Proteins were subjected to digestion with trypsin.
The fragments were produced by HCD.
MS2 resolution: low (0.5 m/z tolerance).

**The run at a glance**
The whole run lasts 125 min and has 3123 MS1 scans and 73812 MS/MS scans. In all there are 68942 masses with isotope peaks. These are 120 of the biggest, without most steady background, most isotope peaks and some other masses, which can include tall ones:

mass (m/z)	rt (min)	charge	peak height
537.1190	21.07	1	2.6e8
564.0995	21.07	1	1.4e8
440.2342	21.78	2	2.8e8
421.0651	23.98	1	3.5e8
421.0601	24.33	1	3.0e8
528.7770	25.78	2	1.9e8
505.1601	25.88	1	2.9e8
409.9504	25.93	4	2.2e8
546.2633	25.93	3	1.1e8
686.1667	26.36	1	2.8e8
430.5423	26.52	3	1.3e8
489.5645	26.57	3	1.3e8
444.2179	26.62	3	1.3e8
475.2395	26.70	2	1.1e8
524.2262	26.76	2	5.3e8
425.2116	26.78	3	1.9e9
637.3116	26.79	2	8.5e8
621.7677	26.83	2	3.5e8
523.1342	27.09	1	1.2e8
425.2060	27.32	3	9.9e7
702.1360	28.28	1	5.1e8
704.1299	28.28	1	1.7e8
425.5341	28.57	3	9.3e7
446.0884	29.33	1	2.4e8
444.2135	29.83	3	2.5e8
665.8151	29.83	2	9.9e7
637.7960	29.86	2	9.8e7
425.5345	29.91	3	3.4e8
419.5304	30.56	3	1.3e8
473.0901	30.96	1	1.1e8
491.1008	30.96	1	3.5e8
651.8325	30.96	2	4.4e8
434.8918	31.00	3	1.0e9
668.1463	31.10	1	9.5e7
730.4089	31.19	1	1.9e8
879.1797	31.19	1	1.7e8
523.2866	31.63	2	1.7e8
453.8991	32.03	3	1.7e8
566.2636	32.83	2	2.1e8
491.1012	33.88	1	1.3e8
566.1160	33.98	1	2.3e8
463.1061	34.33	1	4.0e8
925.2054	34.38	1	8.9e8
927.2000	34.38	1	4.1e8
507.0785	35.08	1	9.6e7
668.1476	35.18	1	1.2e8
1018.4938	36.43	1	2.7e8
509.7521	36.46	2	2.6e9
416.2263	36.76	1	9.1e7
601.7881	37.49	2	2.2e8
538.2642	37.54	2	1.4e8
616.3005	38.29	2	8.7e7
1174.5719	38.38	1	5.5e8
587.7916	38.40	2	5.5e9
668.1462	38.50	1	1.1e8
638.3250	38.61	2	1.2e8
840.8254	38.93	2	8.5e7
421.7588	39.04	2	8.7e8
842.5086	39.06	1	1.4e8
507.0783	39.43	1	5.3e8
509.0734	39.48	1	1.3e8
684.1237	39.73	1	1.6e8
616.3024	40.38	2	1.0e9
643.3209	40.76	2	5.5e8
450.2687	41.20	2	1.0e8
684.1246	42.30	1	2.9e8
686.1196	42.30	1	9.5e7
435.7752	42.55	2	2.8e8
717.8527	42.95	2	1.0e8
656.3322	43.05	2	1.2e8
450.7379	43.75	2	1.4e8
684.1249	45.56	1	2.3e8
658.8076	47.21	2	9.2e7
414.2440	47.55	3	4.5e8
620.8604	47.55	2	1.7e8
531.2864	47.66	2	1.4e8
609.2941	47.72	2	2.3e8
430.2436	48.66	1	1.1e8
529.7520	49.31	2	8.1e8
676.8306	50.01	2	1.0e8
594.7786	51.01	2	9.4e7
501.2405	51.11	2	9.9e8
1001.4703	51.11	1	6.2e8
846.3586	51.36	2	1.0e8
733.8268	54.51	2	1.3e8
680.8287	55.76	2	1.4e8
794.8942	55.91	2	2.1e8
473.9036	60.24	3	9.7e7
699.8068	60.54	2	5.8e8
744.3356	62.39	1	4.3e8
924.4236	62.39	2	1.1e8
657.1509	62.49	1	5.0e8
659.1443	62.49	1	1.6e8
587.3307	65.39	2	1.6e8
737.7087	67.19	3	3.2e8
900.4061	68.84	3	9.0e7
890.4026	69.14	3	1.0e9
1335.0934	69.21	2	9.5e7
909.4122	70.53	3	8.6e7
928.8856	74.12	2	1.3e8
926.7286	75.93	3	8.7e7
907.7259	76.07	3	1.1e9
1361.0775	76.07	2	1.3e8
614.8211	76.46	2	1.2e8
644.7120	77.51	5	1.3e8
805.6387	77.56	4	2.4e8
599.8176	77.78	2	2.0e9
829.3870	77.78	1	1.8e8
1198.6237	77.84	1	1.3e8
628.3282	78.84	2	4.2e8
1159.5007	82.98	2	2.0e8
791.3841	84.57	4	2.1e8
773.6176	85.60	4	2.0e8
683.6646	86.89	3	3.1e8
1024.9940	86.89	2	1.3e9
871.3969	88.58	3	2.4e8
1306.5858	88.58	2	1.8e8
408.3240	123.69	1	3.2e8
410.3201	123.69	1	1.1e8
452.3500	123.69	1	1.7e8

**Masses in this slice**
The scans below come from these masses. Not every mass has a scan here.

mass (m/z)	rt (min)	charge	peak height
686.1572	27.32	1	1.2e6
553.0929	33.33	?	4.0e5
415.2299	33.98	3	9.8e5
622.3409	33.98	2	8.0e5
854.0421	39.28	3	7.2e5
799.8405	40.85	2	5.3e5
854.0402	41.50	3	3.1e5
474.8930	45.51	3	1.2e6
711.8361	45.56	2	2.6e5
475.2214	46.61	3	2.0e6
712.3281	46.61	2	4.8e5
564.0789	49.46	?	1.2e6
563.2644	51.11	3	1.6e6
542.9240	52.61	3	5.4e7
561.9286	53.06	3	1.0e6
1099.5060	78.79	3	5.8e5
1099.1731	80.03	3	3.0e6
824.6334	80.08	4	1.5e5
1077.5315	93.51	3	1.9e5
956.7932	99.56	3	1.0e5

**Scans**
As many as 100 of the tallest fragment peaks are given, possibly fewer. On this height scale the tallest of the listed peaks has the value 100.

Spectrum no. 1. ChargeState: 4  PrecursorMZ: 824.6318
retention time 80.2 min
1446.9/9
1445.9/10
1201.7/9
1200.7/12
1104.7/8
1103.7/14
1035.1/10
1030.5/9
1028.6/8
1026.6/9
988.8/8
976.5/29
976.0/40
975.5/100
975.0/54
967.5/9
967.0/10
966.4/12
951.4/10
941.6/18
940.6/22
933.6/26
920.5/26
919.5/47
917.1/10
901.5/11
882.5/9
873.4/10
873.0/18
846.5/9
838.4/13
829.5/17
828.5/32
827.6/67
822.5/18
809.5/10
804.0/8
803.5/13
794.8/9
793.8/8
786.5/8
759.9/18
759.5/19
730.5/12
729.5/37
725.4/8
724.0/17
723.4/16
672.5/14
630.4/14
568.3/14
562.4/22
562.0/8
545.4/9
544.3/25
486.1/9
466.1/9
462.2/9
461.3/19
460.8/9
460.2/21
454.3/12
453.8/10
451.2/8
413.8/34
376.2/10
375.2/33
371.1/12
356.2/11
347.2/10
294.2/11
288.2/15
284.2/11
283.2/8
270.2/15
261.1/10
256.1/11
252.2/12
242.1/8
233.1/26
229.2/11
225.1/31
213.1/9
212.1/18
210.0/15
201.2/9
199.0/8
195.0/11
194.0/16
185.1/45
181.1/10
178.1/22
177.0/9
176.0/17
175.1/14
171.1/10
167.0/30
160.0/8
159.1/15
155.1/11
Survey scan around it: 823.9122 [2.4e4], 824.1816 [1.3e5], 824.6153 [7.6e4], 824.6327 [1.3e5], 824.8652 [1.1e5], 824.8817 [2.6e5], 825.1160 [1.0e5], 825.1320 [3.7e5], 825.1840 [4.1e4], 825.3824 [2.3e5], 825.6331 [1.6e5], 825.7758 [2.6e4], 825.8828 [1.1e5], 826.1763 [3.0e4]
Candidates, best first:
1. (+42.01)-SSATDPWHLDHLDSASADFPYNPGQGQAIR (prob. 0.98)
Fragment assignments: 175.1 y1, 544.3 y5, 672.5 y6, 729.5 y7, 413.8 y8^2, 940.6 y9, 1103.7 y10, 1200.7 y11, 846.5 y16^2, 838.4 b15^2, 975.0 b18^2, 809.5 y8-17, 270.2 b3-18 or y2-18, 288.2 y2 or b3, 759.5 b13^2 or a7, 159.1 Imm-W, 545.4 y5 M+1, 730.5 y7 M+1, 1104.7 y10 M+1, 1201.7 y11 M+1

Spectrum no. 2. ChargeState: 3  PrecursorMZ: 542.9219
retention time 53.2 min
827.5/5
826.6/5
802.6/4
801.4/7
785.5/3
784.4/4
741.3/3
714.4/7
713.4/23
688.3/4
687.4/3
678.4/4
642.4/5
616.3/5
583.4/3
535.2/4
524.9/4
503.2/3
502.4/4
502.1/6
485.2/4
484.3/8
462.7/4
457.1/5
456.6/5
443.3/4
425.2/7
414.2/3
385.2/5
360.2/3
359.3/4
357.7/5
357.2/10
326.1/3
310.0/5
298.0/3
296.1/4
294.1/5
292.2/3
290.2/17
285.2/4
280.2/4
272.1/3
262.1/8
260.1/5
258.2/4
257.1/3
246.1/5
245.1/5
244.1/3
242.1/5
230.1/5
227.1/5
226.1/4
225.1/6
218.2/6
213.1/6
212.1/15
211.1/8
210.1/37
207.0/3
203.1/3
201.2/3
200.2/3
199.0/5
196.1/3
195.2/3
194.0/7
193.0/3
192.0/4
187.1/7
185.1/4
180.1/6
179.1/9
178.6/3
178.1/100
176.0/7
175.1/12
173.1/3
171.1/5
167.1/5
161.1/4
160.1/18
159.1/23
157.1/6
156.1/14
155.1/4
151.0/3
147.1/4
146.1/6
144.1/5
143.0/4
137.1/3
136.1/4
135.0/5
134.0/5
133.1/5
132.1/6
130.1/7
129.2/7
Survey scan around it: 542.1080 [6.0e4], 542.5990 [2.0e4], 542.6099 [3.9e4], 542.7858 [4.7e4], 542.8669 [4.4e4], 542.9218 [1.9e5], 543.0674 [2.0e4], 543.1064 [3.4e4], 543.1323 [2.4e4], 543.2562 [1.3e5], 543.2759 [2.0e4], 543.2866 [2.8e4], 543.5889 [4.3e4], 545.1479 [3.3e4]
Candidates, best first:
1. HSTVFDNLPNPDDR (prob. 0.99)
Fragment assignments: 175.1 y1, 290.2 y2, 616.3 y5, 713.4 y6, 357.2 y6^2, 225.1 b2, 326.1 b3, 425.2 b4, 687.4 b6, 801.4 b7, 714.4 y6 M+1

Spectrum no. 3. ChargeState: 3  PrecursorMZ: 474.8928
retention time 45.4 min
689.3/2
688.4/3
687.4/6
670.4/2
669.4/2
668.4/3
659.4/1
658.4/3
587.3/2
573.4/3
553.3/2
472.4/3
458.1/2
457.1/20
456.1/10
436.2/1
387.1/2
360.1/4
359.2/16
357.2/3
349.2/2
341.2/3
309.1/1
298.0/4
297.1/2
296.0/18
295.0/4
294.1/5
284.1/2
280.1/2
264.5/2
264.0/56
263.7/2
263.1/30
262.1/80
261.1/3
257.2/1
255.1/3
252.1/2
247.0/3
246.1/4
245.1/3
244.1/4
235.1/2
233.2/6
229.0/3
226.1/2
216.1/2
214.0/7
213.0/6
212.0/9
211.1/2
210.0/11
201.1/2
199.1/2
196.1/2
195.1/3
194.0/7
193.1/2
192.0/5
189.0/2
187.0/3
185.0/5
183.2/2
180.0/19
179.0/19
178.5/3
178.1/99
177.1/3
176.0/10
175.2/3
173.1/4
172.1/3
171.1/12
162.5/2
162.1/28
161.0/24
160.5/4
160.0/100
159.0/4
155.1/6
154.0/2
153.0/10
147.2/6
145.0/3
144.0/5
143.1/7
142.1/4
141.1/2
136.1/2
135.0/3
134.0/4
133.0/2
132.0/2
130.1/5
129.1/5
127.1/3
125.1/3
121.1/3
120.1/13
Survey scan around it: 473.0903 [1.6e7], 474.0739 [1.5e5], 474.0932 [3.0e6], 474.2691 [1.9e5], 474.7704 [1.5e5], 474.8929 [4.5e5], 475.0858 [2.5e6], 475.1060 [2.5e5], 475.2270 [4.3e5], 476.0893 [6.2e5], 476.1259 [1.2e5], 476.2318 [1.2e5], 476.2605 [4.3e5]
Candidates, best first:
1. DPNHFGPADLPDK (prob. 0.99)
Fragment assignments: 262.1 y2, 359.2 y3, 180.0 y3^2, 668.4 b6, 120.1 Imm-F, 360.1 y3 M+1

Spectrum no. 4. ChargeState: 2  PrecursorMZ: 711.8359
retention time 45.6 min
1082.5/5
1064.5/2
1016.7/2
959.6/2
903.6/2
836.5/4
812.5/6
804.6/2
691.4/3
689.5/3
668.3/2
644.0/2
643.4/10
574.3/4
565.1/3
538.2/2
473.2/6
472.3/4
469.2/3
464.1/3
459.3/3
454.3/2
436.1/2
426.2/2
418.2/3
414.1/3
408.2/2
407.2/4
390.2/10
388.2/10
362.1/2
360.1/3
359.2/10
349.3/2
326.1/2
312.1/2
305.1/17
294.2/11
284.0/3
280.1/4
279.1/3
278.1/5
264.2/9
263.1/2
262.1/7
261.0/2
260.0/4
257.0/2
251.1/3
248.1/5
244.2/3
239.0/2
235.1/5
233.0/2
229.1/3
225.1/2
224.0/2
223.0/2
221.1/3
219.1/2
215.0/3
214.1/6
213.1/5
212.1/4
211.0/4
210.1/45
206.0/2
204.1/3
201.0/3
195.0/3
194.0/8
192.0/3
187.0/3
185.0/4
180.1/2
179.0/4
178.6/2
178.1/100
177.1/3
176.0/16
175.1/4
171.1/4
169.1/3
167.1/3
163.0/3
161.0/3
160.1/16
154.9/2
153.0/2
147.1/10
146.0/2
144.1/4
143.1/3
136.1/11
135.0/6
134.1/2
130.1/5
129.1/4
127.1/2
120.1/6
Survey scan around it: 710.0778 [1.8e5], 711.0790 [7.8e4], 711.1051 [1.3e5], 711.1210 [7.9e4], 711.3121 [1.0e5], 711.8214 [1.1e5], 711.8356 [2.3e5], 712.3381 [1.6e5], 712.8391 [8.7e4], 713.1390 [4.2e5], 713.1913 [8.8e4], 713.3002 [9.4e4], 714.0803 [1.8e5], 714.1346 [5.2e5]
The same neutral mass as scan 3, at another charge and at about the same time. The peaks in common include scan 3's b6, y2 and y3.
Candidates, best first:
1. DPNHFGPADLPDK (prob. 0.90)
Fragment assignments: 147.1 y1, 262.1 y2, 359.2 y3, 472.3 y4, 812.5 y8, 213.1 b2, 464.1 b4, 668.3 b6, 1064.5 b10, 129.1 y1-18, 130.1 y1-17, 244.2 y2-18, 454.3 y4-18, 120.1 Imm-F, 360.1 y3 M+1

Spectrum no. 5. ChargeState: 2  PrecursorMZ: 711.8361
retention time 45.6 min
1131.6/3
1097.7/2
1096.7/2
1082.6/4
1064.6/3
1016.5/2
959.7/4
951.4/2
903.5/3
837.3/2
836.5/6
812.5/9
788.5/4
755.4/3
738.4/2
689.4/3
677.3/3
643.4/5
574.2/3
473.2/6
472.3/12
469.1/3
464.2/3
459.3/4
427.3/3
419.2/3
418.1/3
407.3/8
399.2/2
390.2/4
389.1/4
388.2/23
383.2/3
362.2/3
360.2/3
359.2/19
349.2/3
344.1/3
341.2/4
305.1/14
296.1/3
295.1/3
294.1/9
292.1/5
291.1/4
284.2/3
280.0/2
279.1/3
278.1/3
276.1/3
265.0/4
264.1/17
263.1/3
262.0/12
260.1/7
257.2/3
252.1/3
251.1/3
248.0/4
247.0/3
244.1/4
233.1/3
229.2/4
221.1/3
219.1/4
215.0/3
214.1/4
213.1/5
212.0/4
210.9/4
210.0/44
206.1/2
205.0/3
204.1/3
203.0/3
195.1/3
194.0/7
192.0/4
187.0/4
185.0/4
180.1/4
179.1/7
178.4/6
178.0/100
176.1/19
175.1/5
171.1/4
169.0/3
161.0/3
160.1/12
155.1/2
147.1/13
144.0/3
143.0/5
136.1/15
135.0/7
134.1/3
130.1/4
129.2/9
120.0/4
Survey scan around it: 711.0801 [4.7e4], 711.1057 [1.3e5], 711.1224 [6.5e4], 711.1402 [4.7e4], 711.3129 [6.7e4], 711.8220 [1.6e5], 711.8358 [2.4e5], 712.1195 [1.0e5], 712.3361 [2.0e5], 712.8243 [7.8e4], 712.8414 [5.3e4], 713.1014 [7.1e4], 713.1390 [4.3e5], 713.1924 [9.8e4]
The same precursor as scan 4 and at about the same time. Shared peaks include scan 4's b2, b4, b10, y1, y2, y3, y4 and y8.
Candidates, best first:
1. DPNHFGPADLPDK (prob. 0.90)
Fragment assignments: 147.1 y1, 262.0 y2, 359.2 y3, 472.3 y4, 755.4 y7, 812.5 y8, 959.7 y9, 1096.7 y10, 213.1 b2, 464.2 b4, 836.5 b8, 951.4 b9, 1064.6 b10, 129.2 y1-18, 244.1 y2-18, 341.2 y3-18, 738.4 y7-17, 185.0 a2, 120.0 Imm-F, 360.2 y3 M+1, 837.3 b8 M+1

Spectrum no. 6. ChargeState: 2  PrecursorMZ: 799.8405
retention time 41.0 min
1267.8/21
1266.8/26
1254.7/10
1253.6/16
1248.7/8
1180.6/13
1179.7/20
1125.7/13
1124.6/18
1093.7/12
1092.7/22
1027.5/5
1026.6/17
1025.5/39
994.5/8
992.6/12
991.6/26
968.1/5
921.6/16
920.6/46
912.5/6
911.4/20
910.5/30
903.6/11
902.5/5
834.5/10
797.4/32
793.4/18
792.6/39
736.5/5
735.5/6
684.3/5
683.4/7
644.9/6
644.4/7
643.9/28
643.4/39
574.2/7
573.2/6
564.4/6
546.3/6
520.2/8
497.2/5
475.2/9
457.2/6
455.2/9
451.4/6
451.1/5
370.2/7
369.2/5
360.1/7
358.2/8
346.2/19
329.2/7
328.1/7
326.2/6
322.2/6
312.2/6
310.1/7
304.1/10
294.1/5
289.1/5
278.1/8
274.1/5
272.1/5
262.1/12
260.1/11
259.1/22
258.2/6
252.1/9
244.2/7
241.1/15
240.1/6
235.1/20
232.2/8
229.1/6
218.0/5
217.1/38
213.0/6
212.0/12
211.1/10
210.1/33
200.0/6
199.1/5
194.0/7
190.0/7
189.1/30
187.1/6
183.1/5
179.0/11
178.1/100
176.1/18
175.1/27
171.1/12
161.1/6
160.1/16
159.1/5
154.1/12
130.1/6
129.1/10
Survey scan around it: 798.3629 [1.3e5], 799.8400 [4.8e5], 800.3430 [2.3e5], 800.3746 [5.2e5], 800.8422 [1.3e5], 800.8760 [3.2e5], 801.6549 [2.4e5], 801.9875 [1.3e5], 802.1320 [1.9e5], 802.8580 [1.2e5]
Candidates, best first:
1. SEEEVDINYC(+57.02)QGR (prob. 0.99)
Fragment assignments: 175.1 y1, 232.2 y2, 520.2 y4, 683.4 y5, 797.4 y6, 910.5 y7, 1025.5 y8, 1124.6 y9, 1253.6 y10, 217.1 b2, 346.2 b3, 475.2 b4, 574.2 b5, 199.1 b2-18, 328.1 b3-18, 457.2 b4-18, 189.1 a2, 546.3 a5, 911.4 y7 M+1, 1026.6 y8 M+1, 1125.7 y9 M+1, 1254.7 y10 M+1

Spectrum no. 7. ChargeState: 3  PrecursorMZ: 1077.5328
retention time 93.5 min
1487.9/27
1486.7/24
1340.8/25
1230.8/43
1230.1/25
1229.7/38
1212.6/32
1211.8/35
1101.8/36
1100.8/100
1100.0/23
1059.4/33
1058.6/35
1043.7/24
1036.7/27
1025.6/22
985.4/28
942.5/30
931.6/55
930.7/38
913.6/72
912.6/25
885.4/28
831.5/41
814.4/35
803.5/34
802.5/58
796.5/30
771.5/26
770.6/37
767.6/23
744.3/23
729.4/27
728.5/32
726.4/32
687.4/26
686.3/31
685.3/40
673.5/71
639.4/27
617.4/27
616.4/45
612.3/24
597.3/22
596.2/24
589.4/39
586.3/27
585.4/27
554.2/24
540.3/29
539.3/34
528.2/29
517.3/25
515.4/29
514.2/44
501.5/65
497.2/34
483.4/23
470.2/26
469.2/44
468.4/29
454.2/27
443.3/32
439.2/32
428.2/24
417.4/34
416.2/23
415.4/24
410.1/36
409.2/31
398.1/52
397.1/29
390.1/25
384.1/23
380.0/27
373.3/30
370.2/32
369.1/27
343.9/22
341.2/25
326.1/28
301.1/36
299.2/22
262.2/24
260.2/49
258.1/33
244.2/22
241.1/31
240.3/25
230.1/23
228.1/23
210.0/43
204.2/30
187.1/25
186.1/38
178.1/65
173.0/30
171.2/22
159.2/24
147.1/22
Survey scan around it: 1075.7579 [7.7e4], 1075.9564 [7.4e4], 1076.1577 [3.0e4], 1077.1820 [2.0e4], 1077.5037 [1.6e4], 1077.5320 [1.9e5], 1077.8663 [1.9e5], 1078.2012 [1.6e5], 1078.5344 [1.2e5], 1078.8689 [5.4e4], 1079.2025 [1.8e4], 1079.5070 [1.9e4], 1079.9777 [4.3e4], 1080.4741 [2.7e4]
Candidates, best first:
1. AGGNDVGIFVAGIQEGTSAEQEGLQEGDQILK (prob. 0.50)
2. AGGNDVGLFVAGIQEGTSAEQEGLQEGDQILK (prob. 0.50)
The I/L forms fit the peaks equally well.
Fragment assignments (top candidate): 147.1 y1, 260.2 y2, 373.3 y3, 501.5 y4, 616.4 y5, 673.5 y6, 802.5 y7, 1043.7 y9, 1100.8 y10, 1229.7 y11, 186.1 b3, 415.4 b5, 514.2 b6, 831.5 b9, 1058.6 b12, 483.4 y4-18, 1025.6 y9-18, 1340.8 y12-17, 912.6 y8-18 or b10-18, 930.7 y8 or b10, 803.5 y7 M+1, 1101.8 y10 M+1

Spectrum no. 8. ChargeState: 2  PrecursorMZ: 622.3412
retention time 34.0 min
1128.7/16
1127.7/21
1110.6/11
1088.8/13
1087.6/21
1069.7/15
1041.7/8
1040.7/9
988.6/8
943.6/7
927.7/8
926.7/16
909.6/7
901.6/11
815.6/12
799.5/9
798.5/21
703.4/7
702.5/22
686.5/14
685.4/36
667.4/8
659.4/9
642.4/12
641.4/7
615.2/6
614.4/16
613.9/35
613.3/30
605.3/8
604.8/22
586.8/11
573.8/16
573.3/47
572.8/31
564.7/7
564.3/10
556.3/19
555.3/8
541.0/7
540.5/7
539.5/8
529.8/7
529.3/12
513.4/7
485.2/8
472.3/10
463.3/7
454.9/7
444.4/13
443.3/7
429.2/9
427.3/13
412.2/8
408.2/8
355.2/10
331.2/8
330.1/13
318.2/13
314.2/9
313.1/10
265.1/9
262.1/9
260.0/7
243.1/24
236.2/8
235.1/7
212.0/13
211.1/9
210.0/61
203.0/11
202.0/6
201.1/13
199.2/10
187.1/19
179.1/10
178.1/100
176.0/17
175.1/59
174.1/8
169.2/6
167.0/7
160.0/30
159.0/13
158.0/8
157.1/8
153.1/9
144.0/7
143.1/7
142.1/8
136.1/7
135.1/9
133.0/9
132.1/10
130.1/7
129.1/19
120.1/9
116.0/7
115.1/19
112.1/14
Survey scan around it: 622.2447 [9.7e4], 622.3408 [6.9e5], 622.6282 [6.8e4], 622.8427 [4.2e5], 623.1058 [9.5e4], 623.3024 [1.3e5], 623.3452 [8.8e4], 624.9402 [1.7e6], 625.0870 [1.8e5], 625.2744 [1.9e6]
Candidates, best first:
1. VSNQLEELRR (prob. 0.99)
Fragment assignments: 175.1 y1, 444.4 y3, 573.3 y4, 702.5 y5, 815.6 y6, 408.2 y6^2, 943.6 y7, 472.3 y7^2, 529.3 y8^2, 572.8 y9^2, 187.1 b2, 429.2 b4, 1069.7 b9, 157.1 y1-18, 158.0 y1-17, 313.1 y2-18, 427.3 y3-17, 555.3 y4-18, 556.3 y4-17, 798.5 y6-17, 169.2 b2-18, 412.2 b4-17, 159.0 a2, 613.3 precursor-18^2, 703.4 y5 M+1, 799.5 y6-17 M+1

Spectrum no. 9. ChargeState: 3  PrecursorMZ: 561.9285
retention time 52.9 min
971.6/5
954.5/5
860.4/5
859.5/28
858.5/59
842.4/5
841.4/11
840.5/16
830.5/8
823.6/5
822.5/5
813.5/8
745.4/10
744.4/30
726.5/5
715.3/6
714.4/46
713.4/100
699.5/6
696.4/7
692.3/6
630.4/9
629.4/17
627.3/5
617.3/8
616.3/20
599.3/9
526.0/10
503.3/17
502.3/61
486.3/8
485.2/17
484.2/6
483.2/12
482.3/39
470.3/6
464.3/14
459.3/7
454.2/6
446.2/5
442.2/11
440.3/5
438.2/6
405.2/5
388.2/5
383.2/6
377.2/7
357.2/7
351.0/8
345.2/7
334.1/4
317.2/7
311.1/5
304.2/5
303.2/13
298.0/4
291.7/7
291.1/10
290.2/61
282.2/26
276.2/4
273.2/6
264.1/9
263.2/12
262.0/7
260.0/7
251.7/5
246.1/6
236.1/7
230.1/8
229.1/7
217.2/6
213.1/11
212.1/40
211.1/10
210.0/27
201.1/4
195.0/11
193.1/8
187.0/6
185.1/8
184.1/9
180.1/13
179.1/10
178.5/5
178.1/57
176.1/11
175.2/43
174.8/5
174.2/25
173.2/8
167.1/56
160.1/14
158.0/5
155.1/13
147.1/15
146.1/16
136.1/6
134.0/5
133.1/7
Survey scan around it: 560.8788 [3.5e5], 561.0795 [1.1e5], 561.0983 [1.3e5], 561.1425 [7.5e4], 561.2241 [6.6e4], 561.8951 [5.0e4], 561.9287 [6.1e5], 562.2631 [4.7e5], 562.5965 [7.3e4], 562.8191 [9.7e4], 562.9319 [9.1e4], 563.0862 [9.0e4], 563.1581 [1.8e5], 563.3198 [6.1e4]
Compared with scan 2, this peptide measures about 57.02 Da heavier. Recurring here: scan 2's y1, y2, y5 and y6. Moved by the same mass: scan 2's b2 to 282.2, b3 to 383.2, b4 to 482.3, b6 to 744.4, b7 to 858.5.
Candidates, best first:
1. H(+57.02)STVFDNLPNPDDR (prob. 0.60)
2. (+57.02)-HSTVFDNLPNPDDR (prob. 0.15)
3. another sequence or form (prob. 0.25)
Same sequence; the site is what is uncertain.
Fragment assignments (top candidate): 175.2 y1, 290.2 y2, 405.2 y3, 502.3 y4, 616.3 y5, 713.4 y6, 282.2 b2, 383.2 b3, 482.3 b4, 629.4 b5, 744.4 b6, 858.5 b7, 971.6 b8, 273.2 y2-17, 388.2 y3-17, 485.2 y4-17, 599.3 y5-17, 464.3 b4-18, 526.0 b9-18^2, 167.1 a1, 483.2 b4 M+1, 503.3 y4 M+1, 617.3 y5 M+1, 630.4 b5 M+1, 714.4 y6 M+1, 859.5 b7 M+1

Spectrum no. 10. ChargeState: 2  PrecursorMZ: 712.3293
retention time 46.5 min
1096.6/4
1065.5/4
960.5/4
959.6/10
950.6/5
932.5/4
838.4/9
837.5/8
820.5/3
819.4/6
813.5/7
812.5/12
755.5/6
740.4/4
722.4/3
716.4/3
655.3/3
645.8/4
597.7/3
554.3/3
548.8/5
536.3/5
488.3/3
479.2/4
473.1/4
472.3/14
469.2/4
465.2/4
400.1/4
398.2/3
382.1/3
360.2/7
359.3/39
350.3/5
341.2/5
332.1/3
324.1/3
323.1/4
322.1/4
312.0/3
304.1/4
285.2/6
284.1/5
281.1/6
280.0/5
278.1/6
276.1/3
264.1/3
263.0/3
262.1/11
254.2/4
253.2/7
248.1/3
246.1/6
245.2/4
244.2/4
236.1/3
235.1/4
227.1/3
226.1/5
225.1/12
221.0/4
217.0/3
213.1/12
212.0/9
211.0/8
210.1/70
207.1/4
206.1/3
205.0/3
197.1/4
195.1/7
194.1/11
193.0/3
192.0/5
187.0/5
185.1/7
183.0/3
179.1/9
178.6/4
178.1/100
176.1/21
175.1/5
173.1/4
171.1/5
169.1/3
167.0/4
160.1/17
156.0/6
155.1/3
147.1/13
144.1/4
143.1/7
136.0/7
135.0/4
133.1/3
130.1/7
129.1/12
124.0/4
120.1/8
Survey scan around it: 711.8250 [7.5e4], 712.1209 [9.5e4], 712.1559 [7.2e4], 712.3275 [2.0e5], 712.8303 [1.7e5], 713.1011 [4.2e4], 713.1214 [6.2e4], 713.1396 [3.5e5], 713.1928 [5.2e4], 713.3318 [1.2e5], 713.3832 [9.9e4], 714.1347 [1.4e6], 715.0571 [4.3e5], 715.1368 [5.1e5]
Relative to scan 5, the neutral mass is about 0.99 Da heavier. The peaks in common include that scan's y1, y2, y3, y4, y7, y8, y9 and y10.
Candidates, best first:
1. DPN(+0.98)HFGPADLPDK (prob. 0.99)
Fragment assignments: 147.1 y1, 262.1 y2, 359.3 y3, 472.3 y4, 755.5 y7, 812.5 y8, 959.6 y9, 1096.6 y10, 213.1 b2, 465.2 b4, 837.5 b8, 1065.5 b10, 129.1 y1-18, 244.2 y2-18, 819.4 b8-18, 185.1 a2, 120.1 Imm-F, 360.2 y3 M+1, 813.5 y8 M+1, 820.5 b8-18 M+1, 960.5 y9 M+1

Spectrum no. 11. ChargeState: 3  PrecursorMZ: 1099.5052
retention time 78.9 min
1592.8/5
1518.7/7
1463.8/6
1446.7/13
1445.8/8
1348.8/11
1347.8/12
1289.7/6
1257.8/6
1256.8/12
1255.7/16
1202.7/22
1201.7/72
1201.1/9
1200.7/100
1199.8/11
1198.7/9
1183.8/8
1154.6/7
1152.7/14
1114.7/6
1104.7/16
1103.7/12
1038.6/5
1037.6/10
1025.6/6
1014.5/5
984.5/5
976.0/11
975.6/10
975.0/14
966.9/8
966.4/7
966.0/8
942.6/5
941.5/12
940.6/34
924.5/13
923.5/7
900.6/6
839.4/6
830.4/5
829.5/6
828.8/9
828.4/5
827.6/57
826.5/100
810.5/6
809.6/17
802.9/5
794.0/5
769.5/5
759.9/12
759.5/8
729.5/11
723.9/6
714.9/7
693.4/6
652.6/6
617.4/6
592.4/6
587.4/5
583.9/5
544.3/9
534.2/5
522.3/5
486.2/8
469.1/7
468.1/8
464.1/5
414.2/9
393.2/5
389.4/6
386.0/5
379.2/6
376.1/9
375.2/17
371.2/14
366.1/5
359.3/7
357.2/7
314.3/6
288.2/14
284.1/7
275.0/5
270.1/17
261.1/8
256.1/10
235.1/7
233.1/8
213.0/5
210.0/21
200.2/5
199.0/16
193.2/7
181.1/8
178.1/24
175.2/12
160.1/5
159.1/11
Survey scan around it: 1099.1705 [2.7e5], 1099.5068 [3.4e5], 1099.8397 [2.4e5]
Candidates, best first:
1. (+43.01)-SSATDPWHLDHLDSASADFPYNPGQGQAIR (prob. 0.25)
2. another sequence or form (prob. 0.75)
Fragment assignments: 175.2 y1, 288.2 y2, 359.3 y3, 544.3 y5, 729.5 y7, 826.5 y8, 940.6 y9, 1103.7 y10, 1200.7 y11, 1347.8 y12, 1518.7 b13, 759.9 b13^2, 975.6 b18^2, 809.6 y8-17, 966.4 b18-18^2, 261.1 a3, 159.1 Imm-W, 810.5 y8-17 M+1, 827.6 y8 M+1, 941.5 y9 M+1, 1348.8 y12 M+1

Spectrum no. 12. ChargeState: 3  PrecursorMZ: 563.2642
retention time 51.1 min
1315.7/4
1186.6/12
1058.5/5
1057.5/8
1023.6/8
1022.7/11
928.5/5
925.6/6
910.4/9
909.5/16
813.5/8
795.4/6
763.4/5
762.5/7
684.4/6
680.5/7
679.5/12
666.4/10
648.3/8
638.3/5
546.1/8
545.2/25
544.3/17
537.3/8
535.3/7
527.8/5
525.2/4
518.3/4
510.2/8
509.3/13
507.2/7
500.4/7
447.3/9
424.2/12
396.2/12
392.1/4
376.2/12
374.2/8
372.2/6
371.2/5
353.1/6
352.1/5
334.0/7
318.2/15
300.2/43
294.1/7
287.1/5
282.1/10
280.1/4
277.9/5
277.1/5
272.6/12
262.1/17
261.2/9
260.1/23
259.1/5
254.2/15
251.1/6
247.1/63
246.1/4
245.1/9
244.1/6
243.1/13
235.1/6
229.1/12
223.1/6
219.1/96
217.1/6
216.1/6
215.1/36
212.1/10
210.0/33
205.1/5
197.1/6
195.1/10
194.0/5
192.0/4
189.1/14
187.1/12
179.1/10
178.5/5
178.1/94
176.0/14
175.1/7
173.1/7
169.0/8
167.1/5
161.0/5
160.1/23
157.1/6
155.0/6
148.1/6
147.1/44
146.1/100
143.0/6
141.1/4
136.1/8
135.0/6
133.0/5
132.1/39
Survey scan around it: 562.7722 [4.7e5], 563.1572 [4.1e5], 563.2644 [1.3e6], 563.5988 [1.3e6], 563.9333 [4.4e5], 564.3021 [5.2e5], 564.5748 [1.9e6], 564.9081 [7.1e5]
Candidates, best first:
1. IEGGDGHLFEDEEIK (prob. 0.99)
Fragment assignments: 147.1 y1, 260.1 y2, 195.1 y3^2, 518.3 y4, 909.5 y7, 1022.7 y8, 243.1 b2, 300.2 b3, 371.2 y3-18, 372.2 y3-17, 500.4 y4-18, 282.1 b3-18, 648.3 b7-18, 215.1 a2, 666.4 b7 or y11^2, 910.4 y7 M+1, 1023.6 y8 M+1

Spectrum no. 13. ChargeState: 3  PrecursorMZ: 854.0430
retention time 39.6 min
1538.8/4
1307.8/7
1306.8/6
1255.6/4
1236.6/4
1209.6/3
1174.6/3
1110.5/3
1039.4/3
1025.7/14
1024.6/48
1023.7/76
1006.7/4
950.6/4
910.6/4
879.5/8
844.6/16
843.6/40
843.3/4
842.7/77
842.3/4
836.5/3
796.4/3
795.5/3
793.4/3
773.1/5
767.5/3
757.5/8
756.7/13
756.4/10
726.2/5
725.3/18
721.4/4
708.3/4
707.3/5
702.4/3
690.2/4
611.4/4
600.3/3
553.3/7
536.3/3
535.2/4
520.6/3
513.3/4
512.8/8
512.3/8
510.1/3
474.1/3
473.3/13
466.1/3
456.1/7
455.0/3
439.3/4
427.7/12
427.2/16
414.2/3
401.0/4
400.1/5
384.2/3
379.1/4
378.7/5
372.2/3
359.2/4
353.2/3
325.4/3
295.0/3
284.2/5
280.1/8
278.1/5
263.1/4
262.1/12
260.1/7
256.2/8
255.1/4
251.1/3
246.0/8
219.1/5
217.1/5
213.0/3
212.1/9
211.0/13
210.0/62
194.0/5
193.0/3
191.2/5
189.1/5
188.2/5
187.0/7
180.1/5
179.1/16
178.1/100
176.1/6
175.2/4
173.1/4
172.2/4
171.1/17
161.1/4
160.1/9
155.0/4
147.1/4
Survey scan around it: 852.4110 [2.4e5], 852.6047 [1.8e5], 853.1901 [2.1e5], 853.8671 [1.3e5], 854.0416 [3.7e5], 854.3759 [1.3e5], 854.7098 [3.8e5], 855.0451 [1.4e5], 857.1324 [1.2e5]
Candidates, best first: no confident match

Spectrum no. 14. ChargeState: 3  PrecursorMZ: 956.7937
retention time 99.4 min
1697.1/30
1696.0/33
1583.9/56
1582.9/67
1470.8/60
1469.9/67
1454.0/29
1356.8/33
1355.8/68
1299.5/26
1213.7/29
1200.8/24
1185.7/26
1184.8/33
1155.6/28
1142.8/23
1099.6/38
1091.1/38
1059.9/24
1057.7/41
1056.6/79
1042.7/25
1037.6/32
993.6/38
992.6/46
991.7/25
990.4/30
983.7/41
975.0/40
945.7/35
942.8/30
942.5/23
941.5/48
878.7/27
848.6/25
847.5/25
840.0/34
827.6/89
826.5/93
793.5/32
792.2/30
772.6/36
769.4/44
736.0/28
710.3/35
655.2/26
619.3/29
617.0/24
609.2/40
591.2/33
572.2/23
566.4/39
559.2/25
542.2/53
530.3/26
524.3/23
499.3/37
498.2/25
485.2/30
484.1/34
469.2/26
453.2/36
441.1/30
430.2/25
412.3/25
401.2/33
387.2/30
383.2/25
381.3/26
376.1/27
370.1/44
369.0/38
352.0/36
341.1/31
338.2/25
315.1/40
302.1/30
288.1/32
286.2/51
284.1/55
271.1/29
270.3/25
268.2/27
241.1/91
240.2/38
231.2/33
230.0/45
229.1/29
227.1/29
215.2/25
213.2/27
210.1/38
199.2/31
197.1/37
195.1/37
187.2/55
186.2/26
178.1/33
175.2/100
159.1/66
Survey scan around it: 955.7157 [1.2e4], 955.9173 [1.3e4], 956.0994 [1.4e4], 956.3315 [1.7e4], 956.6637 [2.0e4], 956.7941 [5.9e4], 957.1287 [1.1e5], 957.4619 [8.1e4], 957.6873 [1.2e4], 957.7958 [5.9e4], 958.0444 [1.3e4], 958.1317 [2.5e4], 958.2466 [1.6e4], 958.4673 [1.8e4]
Candidates, best first:
1. QEEDGIDVWTLLNGNKDDFLIYDR (prob. 0.99)
Fragment assignments: 175.2 y1, 453.2 y3, 227.1 y3^2, 566.4 y4, 826.5 y6, 941.5 y7, 1056.6 y8, 1355.8 y11, 1469.9 y12, 1582.9 y13, 792.2 y13^2, 1696.0 y14, 387.2 b3, 559.2 b5, 240.2 b2-18, 769.4 b7-18, 1155.6 b10-18 or y19^2, 159.1 Imm-W, 942.5 y7 M+1, 1057.7 y8 M+1, 1356.8 y11 M+1, 1470.8 y12 M+1, 1583.9 y13 M+1, 1697.1 y14 M+1

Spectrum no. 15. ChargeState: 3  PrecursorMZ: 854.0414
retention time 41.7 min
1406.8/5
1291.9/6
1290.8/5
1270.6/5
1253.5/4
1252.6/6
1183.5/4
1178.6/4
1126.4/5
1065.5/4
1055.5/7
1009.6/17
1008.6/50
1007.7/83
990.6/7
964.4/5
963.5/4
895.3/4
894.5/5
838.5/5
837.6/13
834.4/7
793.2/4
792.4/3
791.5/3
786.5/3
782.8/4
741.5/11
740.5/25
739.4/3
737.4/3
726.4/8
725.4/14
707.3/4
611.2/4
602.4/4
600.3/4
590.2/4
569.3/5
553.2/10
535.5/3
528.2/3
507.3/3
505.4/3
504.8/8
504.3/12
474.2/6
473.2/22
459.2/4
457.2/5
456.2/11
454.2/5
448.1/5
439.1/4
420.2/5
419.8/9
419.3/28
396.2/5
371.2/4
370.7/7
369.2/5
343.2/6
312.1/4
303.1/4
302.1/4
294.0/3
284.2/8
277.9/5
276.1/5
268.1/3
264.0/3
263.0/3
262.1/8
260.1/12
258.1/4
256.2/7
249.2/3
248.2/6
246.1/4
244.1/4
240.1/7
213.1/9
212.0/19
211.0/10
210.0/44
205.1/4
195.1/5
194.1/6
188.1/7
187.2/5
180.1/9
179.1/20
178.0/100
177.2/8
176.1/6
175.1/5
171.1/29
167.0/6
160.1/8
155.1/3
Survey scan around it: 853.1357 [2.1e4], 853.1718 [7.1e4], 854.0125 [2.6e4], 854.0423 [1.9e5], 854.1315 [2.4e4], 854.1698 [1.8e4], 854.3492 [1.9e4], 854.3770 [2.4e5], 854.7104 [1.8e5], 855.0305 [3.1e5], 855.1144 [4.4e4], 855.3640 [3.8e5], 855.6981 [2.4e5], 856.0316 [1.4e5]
Candidates, best first:
1. GDNHEGDP(+15.99)GC(+57.02)AGSP(+15.99)GLP(+15.99)GPPGLP(+15.99)GQR (prob. 0.70)
2. another sequence or form (prob. 0.30)
Fragment assignments: 175.1 y1, 473.2 y4, 740.5 y7, 837.6 y8, 419.3 y8^2, 894.5 y9, 1007.7 y10, 504.3 y10^2, 1290.8 y13, 553.2 b5, 725.4 b7, 1055.5 b10, 1126.4 b11, 1183.5 b12, 1270.6 b13, 343.2 y3-17, 456.2 y4-17, 569.3 y5-17, 990.6 y10-17, 155.1 b2-18, 707.3 b7-18, 474.2 y4 M+1, 726.4 b7 M+1, 741.5 y7 M+1, 1008.6 y10 M+1

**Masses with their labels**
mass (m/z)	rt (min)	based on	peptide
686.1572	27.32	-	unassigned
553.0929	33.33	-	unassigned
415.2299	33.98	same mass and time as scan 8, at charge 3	VSNQLEELRR
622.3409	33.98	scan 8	VSNQLEELRR
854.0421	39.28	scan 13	unassigned
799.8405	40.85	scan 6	SEEEVDINYC(+57.02)QGR
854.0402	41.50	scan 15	GDNHEGDP(+15.99)GC(+57.02)AGSP(+15.99)GLP(+15.99)GPPGLP(+15.99)GQR (uncertain)
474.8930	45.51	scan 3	DPNHFGPADLPDK
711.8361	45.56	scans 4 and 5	DPNHFGPADLPDK
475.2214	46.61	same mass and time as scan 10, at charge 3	DPN(+0.98)HFGPADLPDK
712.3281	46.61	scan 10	DPN(+0.98)HFGPADLPDK
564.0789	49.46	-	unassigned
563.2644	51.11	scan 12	IEGGDGHLFEDEEIK
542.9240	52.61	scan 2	HSTVFDNLPNPDDR
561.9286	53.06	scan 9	H(+57.02)STVFDNLPNPDDR (uncertain)
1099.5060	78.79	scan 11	(+43.01)-SSATDPWHLDHLDSASADFPYNPGQGQAIR (only a guess)
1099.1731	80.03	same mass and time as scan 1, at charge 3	(+42.01)-SSATDPWHLDHLDSASADFPYNPGQGQAIR
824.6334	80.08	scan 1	(+42.01)-SSATDPWHLDHLDSASADFPYNPGQGQAIR
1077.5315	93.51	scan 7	AGGNDVGIFVAGIQEGTSAEQEGLQEGDQILK (I or L uncertain)
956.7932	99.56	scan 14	QEEDGIDVWTLLNGNKDDFLIYDR